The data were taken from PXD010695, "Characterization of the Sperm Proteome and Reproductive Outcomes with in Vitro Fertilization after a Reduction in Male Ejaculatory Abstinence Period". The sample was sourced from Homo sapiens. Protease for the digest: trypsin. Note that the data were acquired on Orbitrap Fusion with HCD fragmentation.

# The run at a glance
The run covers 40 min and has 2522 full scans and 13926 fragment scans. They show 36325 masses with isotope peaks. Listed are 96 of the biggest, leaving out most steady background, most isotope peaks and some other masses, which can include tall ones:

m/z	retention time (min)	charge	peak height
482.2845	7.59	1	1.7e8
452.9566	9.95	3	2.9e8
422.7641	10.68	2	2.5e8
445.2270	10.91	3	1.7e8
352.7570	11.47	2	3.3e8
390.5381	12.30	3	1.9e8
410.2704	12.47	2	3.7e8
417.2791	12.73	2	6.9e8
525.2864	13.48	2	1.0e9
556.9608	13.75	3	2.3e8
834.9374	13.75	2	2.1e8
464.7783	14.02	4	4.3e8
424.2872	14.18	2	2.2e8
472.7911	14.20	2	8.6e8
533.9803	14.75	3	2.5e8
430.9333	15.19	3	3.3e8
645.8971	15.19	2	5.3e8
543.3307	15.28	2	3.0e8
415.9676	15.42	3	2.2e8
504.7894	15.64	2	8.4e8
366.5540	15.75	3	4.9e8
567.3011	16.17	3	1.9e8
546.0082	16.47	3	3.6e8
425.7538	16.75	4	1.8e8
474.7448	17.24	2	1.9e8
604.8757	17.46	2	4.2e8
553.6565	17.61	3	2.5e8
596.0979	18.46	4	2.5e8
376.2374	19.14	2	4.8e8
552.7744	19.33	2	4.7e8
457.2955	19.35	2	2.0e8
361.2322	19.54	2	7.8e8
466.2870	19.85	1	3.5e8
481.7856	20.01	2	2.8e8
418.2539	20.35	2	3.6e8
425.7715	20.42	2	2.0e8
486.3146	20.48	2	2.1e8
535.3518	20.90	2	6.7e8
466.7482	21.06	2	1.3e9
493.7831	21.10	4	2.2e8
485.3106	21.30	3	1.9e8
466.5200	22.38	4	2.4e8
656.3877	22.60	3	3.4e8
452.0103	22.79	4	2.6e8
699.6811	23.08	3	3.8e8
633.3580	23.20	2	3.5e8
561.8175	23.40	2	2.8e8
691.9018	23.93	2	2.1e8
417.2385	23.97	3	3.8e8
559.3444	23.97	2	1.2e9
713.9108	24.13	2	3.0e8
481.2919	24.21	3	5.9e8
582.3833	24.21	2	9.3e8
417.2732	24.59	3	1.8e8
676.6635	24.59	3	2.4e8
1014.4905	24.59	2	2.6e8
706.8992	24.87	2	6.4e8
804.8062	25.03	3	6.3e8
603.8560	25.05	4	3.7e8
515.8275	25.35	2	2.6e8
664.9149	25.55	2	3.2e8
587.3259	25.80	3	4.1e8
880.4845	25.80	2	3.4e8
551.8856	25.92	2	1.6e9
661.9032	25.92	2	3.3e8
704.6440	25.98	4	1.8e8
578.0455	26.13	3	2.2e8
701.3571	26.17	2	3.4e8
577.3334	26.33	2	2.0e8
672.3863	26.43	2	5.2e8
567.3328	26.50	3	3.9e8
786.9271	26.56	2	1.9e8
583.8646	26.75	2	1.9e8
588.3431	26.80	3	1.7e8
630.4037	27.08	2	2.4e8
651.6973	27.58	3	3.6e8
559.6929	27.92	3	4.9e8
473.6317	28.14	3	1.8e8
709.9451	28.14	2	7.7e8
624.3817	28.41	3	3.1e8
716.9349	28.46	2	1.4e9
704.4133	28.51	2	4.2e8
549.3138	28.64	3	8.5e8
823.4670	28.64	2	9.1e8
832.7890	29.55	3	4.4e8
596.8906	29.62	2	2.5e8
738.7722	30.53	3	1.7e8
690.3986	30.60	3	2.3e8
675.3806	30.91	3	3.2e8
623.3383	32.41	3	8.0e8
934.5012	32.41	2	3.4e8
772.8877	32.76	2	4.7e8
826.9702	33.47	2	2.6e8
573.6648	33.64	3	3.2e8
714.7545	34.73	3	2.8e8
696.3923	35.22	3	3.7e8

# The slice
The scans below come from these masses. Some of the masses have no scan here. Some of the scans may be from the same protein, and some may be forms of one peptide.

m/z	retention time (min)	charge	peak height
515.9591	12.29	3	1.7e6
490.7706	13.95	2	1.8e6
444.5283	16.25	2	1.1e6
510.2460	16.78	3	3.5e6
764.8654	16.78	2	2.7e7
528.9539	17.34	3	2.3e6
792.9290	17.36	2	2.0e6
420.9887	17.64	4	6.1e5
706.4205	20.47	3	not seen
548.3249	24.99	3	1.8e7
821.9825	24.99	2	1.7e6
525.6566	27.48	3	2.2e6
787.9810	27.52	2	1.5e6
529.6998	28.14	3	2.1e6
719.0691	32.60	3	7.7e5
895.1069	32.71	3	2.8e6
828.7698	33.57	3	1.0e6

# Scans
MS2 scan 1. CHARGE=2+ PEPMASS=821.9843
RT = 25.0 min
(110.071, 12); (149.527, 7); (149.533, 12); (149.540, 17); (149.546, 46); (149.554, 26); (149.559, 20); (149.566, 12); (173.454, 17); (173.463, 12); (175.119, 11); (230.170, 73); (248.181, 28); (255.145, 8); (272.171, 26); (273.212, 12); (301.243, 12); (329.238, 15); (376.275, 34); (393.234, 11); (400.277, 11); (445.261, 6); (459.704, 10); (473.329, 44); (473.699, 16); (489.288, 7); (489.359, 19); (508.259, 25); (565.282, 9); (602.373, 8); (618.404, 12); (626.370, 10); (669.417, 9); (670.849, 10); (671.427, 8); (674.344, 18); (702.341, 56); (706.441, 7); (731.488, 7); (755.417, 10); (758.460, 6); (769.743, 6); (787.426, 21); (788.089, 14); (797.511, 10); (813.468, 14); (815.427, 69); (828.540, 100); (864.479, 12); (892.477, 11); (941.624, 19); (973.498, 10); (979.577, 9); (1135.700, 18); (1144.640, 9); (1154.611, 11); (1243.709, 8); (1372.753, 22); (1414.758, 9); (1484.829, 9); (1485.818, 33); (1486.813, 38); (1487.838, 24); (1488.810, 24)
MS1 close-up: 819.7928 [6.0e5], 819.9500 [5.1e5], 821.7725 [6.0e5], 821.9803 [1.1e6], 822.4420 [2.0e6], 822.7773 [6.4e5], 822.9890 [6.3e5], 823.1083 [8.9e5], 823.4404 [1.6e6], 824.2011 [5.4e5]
Marked peaks:
- H immonium, 110.071
- cleaved tag, 230.170
- y1, 376.275
- b1, 393.234
- y2, 489.359
- b2, 508.259
- b3, 565.282
- y3, 618.404
- a4, 674.344
- b4, 702.341
- y4, 731.488
- a5, 787.426
- precursor-NH3++, 813.468
- b5, 815.427
- y5, 828.540
- y6, 941.624
- y8, 1135.700
- b8, 1154.611
Putative peptide: [TMT6plex]-YDGHLPIEIK[TMT6plex] (prob. 99%)

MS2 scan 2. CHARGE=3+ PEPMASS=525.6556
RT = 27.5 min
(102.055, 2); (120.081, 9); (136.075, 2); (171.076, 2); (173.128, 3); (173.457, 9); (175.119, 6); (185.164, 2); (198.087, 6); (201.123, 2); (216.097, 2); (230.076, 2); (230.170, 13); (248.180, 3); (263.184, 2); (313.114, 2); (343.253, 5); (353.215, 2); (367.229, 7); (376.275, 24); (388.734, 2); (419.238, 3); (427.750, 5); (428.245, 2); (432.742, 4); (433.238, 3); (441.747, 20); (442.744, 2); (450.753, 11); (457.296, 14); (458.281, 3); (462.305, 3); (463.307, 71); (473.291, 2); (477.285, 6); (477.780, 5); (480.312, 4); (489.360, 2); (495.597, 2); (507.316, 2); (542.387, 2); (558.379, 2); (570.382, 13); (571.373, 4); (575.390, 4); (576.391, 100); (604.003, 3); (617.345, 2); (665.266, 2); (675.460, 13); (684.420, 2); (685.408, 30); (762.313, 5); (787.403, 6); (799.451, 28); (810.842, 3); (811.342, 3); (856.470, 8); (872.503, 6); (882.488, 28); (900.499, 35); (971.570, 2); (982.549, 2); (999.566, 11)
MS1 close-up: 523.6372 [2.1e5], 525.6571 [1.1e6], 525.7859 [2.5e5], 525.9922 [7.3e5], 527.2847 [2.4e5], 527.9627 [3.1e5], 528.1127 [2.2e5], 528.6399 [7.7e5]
Marked peaks:
- int TV-CO, 173.128
- int NT-H2O, 198.087
- int TV, 201.123
- int NT, 216.097
- int N[Deamidated]N, 230.076
- cleaved tag, 230.170
- b1, 343.253
- y1, 376.275
- b2, 457.296
- y2, 463.307
- a3, 542.387
- y3-H2O, 558.379
- b3, 570.382
- y3, 576.391
- y4, 675.460
- b4, 685.408
- b5, 799.451
- a6, 872.503
- b6-H2O, 882.488
- b6, 900.499
- a7, 971.570
- b7-NH3, 982.549
- b7, 999.566
Putative peptide: [TMT6plex]-LNLN[Deamidated]NTVLSK[TMT6plex] (prob. 90%) / [TMT6plex]-LNLNN[Deamidated]TVLSK[TMT6plex] (prob. 5%)
These differ only in where the modification sits.

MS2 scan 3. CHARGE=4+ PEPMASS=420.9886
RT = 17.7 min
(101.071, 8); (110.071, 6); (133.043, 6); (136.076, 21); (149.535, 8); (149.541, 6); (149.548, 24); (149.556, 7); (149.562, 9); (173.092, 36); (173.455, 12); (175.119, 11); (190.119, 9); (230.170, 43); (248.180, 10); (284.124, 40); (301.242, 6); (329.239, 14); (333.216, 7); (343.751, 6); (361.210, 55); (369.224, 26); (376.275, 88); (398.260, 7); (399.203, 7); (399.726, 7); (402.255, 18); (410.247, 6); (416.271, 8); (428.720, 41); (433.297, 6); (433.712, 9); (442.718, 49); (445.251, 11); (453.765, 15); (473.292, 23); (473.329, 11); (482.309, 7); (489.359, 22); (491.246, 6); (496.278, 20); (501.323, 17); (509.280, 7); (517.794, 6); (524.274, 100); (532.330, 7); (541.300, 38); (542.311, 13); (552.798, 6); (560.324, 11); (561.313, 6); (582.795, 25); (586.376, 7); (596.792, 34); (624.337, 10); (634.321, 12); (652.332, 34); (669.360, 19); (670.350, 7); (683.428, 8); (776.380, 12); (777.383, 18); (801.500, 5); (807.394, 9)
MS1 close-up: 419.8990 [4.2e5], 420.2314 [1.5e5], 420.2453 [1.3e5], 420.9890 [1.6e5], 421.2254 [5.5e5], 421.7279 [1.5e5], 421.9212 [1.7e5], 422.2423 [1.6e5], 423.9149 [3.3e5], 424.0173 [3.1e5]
Marked peaks: nothing assigned
Putative peptide: unidentified

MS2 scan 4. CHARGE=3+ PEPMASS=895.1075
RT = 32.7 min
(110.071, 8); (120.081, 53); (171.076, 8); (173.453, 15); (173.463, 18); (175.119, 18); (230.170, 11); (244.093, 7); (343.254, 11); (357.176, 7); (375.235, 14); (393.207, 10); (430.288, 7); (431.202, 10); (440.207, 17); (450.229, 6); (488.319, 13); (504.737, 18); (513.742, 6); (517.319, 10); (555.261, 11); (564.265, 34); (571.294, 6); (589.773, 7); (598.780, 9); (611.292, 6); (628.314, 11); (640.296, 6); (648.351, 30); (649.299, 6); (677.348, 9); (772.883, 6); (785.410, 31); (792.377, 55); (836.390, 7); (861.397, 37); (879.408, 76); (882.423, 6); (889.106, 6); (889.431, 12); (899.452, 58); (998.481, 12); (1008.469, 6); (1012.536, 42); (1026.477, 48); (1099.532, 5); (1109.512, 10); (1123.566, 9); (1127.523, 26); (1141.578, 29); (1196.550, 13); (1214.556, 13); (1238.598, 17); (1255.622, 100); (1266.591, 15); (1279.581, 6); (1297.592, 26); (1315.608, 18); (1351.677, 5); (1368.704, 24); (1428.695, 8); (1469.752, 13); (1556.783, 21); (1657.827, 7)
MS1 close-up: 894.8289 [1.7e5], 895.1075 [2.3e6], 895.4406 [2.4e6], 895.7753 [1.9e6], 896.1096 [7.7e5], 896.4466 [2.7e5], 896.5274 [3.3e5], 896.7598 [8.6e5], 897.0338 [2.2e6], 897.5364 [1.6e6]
Marked peaks:
- H immonium, 110.071
- F immonium, 120.081
- y1, 175.119
- cleaved tag, 230.170
- int NE, 244.093
- b1, 343.254
- int INE, 357.176
- y3, 375.235
- y6++, 393.207
- b2, 430.288
- y7++, 450.229
- y4, 488.319
- b3, 517.319
- y9++, 571.294
- y10++, 628.314
- y5, 648.351
- b4, 677.348
- y6, 785.410
- b5, 792.377
- b6-H2O, 861.397
- b6, 879.408
- y7-NH3, 882.423
- precursor-H2O+++, 889.106
- precursor-NH3+++, 889.431
- y7, 899.452
- a7, 998.481
- b7-H2O, 1008.469
- y8, 1012.536
- b7, 1026.477
- a8, 1099.532
- b8-H2O, 1109.512
- y9-H2O, 1123.566
- b8, 1127.523
- y9, 1141.578
- b9-H2O, 1196.550
- b9, 1214.556
- y10-NH3, 1238.598
- y10, 1255.622
- b10-H2O, 1297.592
- b10, 1315.608
- y11-NH3, 1351.677
- y11, 1368.704
- b11, 1428.695
- y12, 1469.752
- y13, 1556.783
- y14, 1657.827
Putative peptide: [TMT6plex]-LSSC[Carbamidomethyl]DSFTSTINELNHC[Carbamidomethyl]LSLR (prob. 99%)

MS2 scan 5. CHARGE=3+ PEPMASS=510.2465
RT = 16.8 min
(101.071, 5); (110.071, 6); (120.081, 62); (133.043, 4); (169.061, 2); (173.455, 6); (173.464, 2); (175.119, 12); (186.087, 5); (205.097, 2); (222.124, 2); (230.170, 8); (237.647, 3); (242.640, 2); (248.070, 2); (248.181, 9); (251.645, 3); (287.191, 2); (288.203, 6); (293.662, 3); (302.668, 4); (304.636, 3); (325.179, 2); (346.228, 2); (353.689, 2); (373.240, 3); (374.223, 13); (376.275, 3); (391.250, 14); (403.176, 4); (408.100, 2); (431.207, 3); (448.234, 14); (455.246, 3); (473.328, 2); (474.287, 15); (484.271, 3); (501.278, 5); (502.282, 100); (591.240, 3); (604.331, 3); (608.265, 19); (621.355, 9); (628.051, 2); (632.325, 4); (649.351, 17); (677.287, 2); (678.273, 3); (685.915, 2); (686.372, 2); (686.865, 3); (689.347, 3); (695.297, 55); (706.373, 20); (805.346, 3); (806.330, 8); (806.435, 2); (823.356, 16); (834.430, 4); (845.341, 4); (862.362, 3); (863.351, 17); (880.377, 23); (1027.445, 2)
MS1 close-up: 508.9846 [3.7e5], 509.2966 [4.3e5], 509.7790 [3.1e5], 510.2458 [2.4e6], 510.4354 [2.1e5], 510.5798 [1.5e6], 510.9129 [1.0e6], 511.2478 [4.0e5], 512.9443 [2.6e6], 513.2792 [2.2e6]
Marked peaks:
- Q immonium, 101.071
- F immonium, 120.081
- C(cam) immonium, 133.043
- y1, 175.119
- int GQ, 186.087
- int FG, 205.097
- cleaved tag, 230.170
- int SC[Carbamidomethyl], 248.070
- b1, 287.191
- y2, 288.203
- y4++, 304.636
- a2, 346.228
- b2, 374.223
- y6-H2O++, 403.176
- int SC[Carbamidomethyl]C[Carbamidomethyl], 408.100
- y3-NH3, 431.207
- y3, 448.234
- a3, 474.287
- b3-H2O, 484.271
- b3, 502.282
- y4-NH3, 591.240
- y4, 608.265
- a4, 621.355
- b4-NH3, 632.325
- b4, 649.351
- y5-H2O, 677.287
- y5-NH3, 678.273
- b5-NH3, 689.347
- y5, 695.297
- b5, 706.373
- y6-H2O, 805.346
- y6-NH3, 806.330
- a6, 806.435
- y6, 823.356
- b6, 834.430
- y7-H2O, 862.362
- y7-NH3, 863.351
- y7, 880.377
- y8, 1027.445
Putative peptide: [TMT6plex]-GSQFGQSC[Carbamidomethyl]C[Carbamidomethyl]LR (prob. 99%)

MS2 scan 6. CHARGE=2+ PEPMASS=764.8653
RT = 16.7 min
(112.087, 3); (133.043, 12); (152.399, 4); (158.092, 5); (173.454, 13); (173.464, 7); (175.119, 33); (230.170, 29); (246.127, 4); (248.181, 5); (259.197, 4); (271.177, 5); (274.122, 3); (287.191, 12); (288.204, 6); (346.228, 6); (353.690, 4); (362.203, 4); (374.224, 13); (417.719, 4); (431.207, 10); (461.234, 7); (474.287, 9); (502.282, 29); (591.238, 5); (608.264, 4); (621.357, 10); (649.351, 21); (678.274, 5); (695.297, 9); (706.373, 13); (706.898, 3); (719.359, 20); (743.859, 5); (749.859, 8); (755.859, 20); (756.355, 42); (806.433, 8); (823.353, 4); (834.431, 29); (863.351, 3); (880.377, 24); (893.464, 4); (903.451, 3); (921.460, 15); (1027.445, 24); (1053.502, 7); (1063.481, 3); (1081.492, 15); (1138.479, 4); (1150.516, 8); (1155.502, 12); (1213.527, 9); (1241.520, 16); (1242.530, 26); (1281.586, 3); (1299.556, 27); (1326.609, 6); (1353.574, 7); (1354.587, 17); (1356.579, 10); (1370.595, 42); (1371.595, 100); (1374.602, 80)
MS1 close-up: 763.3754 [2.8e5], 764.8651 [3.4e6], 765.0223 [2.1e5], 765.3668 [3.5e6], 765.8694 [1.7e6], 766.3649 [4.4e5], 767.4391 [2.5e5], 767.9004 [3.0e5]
The same neutral mass as scan 5, in a different charge state and at about the same time. Recurring here: scan 5's b6, y1, y2, y4, y5, y6, y7 and y8.
Marked peaks:
- R-NH3 immonium, 112.087
- C(cam) immonium, 133.043
- y1-NH3, 158.092
- y1, 175.119
- cleaved tag, 230.170
- int C[Carbamidomethyl]L-CO, 246.127
- a1, 259.197
- y2-NH3, 271.177
- int C[Carbamidomethyl]L, 274.122
- b1, 287.191
- y2, 288.204
- a2, 346.228
- b2, 374.224
- y3-NH3, 431.207
- a3, 474.287
- b3, 502.282
- y4-NH3, 591.238
- y4, 608.264
- a4, 621.357
- b4, 649.351
- y5-NH3, 678.274
- y5, 695.297
- b5, 706.373
- precursor-H2O++, 755.859
- precursor-NH3++, 756.355
- a6, 806.433
- y6, 823.353
- b6, 834.431
- y7-NH3, 863.351
- y7, 880.377
- a7, 893.464
- b7-H2O, 903.451
- b7, 921.460
- y8, 1027.445
- a8, 1053.502
- b8-H2O, 1063.481
- b8, 1081.492
- y9-NH3, 1138.479
- y9, 1155.502
- a9, 1213.527
- b9, 1241.520
- y10, 1242.530
Putative peptide: [TMT6plex]-GSQFGQSC[Carbamidomethyl]C[Carbamidomethyl]LR (prob. 99%)

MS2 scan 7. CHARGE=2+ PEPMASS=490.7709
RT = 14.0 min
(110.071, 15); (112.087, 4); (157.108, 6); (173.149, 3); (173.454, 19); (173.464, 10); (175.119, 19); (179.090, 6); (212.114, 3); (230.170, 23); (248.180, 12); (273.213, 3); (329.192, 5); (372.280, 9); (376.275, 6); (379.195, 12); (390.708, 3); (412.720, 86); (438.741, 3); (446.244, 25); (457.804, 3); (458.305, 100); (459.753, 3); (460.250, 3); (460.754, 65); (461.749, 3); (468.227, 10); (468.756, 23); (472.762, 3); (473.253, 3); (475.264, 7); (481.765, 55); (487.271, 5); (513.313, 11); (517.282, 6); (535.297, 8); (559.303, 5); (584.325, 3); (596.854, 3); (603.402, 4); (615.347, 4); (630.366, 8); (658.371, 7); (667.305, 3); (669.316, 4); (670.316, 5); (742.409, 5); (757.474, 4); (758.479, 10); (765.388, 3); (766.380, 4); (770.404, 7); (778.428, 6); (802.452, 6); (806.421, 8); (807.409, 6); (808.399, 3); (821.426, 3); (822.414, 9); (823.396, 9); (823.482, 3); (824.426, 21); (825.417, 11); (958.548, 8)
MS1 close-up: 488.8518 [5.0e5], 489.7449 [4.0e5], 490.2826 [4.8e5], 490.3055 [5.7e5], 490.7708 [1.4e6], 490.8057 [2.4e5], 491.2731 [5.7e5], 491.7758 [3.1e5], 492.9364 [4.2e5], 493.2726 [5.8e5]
Marked peaks: nothing assigned
Putative peptide: no reliable match

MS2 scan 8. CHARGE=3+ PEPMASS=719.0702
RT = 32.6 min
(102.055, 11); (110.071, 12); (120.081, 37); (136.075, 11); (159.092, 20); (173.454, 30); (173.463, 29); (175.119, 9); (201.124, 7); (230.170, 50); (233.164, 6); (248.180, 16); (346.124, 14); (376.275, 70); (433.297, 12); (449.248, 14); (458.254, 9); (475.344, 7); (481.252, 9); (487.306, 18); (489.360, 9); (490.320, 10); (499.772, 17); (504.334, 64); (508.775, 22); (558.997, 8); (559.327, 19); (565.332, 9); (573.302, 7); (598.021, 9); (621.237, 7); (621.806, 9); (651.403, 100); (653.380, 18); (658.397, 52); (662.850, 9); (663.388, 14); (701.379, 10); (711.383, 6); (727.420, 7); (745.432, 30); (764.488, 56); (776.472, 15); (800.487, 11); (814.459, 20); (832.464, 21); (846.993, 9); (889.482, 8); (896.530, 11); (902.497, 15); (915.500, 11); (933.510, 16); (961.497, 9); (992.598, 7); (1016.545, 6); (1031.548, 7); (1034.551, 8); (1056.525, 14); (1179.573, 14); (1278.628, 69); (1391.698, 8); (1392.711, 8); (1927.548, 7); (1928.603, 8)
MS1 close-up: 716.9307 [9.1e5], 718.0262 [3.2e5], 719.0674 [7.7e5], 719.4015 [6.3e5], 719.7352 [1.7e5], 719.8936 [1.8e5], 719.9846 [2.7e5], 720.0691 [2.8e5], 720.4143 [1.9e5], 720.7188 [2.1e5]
Marked peaks:
- E immonium, 102.055
- F immonium, 120.081
- int SL, 201.124
- cleaved tag, 230.170
- int TED, 346.124
- y1, 376.275
- y2-NH3, 487.306
- y2, 504.334
- b3, 559.327
- y3, 651.403
- b4, 658.397
- b5-H2O, 727.420
- b5, 745.432
- y4, 764.488
- b6-H2O, 814.459
- b6, 832.464
- b7-H2O, 915.500
- b7, 933.510
- y6, 992.598
- b8-H2O, 1016.545
- b8, 1034.551
- b10, 1278.628
- b11, 1391.698
- b11 isotope, 1392.711
Putative peptide: [TMT6plex]-ESLVSSTTEDILFQK[TMT6plex] (prob. 99%)

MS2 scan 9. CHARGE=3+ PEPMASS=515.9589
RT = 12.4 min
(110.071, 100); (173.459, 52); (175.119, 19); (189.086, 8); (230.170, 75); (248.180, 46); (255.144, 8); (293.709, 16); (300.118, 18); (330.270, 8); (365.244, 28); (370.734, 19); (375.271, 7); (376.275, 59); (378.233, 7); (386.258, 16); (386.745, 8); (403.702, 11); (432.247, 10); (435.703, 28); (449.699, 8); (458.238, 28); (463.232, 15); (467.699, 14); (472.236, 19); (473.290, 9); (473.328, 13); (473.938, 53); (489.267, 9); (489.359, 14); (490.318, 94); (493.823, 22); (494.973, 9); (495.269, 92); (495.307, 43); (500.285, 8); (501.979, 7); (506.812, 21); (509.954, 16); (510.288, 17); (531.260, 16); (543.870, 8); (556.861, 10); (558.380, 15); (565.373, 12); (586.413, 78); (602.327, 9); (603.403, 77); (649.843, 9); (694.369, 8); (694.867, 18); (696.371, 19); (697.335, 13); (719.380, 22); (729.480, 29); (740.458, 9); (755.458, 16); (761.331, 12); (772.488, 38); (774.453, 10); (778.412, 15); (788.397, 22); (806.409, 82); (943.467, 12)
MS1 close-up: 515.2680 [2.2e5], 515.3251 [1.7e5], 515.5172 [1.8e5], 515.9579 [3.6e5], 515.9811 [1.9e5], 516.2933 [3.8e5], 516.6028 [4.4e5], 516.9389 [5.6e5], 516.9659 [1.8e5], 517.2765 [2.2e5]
Marked peaks: nothing assigned
Putative peptide: no confident match

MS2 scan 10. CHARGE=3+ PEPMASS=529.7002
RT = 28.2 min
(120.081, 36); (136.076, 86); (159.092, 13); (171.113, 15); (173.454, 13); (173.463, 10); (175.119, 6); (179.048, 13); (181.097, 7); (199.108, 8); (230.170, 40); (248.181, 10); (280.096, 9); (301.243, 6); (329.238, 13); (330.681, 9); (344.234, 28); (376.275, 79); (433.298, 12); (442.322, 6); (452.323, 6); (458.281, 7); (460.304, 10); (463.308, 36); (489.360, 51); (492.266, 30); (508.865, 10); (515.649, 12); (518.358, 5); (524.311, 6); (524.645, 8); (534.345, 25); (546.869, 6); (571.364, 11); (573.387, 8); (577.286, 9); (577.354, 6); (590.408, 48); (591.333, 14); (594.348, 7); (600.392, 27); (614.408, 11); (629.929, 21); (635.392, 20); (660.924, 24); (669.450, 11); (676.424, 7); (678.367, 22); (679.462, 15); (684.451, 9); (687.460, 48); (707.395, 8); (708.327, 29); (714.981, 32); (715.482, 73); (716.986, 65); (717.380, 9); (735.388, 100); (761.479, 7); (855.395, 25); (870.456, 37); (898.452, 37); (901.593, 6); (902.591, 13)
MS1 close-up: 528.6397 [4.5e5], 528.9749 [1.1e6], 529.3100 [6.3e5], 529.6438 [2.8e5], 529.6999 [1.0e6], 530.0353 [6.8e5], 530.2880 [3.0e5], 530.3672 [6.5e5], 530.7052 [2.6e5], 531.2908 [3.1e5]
Marked peaks:
- cleaved tag, 230.170
- a1, 301.243
- b1, 329.238
- y1, 376.275
- b2, 442.322
- y4++, 452.323
- y5++, 508.865
- b3, 571.364
- y6++, 573.387
- y7++, 629.929
- b4, 684.451
Putative peptide: [TMT6plex]-VLEILGK[TMT6plex]K[TMT6plex] (prob. 85%)

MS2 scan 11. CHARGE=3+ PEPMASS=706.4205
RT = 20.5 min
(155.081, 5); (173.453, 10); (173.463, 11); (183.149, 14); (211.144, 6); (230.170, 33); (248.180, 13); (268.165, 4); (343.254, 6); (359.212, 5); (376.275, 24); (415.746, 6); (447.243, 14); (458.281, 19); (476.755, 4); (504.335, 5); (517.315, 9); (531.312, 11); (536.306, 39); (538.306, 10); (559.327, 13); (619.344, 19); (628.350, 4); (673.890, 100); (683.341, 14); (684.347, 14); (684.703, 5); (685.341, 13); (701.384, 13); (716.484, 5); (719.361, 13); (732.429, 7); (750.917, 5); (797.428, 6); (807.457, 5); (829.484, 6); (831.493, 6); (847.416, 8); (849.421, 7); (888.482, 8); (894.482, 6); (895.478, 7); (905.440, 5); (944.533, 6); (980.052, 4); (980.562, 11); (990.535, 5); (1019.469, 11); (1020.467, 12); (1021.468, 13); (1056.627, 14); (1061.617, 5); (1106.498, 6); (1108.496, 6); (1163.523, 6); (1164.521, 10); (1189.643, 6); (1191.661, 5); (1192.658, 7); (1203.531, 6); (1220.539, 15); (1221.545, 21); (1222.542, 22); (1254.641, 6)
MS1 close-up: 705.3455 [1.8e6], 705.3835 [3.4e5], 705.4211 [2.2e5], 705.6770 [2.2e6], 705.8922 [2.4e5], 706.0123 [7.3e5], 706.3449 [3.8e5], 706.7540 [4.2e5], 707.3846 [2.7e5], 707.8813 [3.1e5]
Marked peaks:
- cleaved tag, 230.170
- y1, 376.275
- y2, 504.335
- b6++, 531.312
- b9++, 701.384
- y4, 716.484
- b10++, 750.917
- b11++, 807.457
- b5-H2O, 944.533
- y7, 1056.627
- b6, 1061.617
Putative peptide: [TMT6plex]-GTGC[Carbamidomethyl]K[TMT6plex]VPQDVLQK[TMT6plex] (prob. 50%)
Likely co-fragmented peptide: [TMT6plex]-IDTC[Carbamidomethyl]QGDSGGPLM[Oxidation]C[Carbamidomethyl]K[TMT6plex] (3+), giving b2 458.281, y2 536.306, b3 559.327, y3 683.341, b4 719.361, b5 847.416, b7 1019.469, b8 1106.498, b9 1163.523, b10 1220.539

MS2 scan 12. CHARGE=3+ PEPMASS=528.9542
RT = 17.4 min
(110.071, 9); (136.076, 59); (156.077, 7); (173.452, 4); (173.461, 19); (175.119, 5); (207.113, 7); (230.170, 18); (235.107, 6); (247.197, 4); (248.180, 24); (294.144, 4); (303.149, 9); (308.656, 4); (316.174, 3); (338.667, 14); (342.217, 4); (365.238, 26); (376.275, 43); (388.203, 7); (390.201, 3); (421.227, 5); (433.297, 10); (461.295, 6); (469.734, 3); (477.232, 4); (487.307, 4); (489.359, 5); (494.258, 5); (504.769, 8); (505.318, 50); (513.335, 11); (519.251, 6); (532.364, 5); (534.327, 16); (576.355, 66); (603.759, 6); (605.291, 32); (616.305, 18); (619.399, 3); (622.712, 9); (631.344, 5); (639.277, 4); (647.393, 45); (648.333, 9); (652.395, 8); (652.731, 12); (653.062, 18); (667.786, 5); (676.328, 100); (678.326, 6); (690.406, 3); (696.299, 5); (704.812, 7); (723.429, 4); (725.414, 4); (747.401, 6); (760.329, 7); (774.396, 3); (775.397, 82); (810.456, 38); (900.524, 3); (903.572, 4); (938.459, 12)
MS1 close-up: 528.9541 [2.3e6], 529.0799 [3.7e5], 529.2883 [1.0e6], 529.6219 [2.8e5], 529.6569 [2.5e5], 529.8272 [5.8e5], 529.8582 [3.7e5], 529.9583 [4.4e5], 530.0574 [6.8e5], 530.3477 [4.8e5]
Marked peaks:
- Y immonium, 136.076
- int YA-CO, 207.113
- cleaved tag, 230.170
- int YA, 235.107
- y1, 376.275
- b1, 390.201
- b2, 477.232
- y2-H2O, 487.307
- y2, 505.318
- y3, 576.355
- b3, 605.291
- y4, 647.393
- a4, 648.333
- b4, 676.328
- a5, 747.401
- b5, 775.397
- y5, 810.456
- b6, 938.459
Putative peptide: [TMT6plex]-C[Carbamidomethyl]SQAVYAAEK[TMT6plex] (prob. 99%)

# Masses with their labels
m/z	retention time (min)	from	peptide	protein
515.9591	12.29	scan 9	no label	-
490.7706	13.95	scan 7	no label	-
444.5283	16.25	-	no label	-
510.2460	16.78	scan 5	[TMT6plex]-GSQFGQSC[Carbamidomethyl]C[Carbamidomethyl]LR	EPRS1
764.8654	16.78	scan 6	[TMT6plex]-GSQFGQSC[Carbamidomethyl]C[Carbamidomethyl]LR	EPRS1
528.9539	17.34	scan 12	[TMT6plex]-C[Carbamidomethyl]SQAVYAAEK[TMT6plex]	CSRP1
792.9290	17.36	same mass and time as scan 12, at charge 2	[TMT6plex]-C[Carbamidomethyl]SQAVYAAEK[TMT6plex]	CSRP1
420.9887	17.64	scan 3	no label	-
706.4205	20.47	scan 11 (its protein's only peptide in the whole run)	[TMT6plex]-GTGC[Carbamidomethyl]K[TMT6plex]VPQDVLQK[TMT6plex] (uncertain)	SEPHS1, if the peptide is right (rests on one peptide)
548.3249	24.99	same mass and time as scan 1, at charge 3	[TMT6plex]-YDGHLPIEIK[TMT6plex]	NAMPT
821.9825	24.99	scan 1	[TMT6plex]-YDGHLPIEIK[TMT6plex]	NAMPT
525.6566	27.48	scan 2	[TMT6plex]-LNLN[Deamidated]NTVLSK[TMT6plex] (site uncertain)	EPRS1
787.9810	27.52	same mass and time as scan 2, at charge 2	[TMT6plex]-LNLN[Deamidated]NTVLSK[TMT6plex] (site uncertain)	EPRS1
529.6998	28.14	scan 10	[TMT6plex]-VLEILGK[TMT6plex]K[TMT6plex]	NAMPT
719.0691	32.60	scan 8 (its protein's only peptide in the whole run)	[TMT6plex]-ESLVSSTTEDILFQK[TMT6plex]	CFAP251 (rests on one peptide)
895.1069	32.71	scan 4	[TMT6plex]-LSSC[Carbamidomethyl]DSFTSTINELNHC[Carbamidomethyl]LSLR	EPRS1
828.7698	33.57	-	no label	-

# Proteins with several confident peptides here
- Scans 1 and 10: 2 peptides of Nicotinamide phosphoribosyltransferase (NAMPT, P43490). These scans cover residues 108-117 and 324-331 of its 491 residues.
- Scans 2, 4, 5 and 6: 3 peptides of Bifunctional glutamate/proline--tRNA ligase (EPRS1, P07814). These scans cover residues 89-109, 329-339 and 426-435 of its 1512 residues.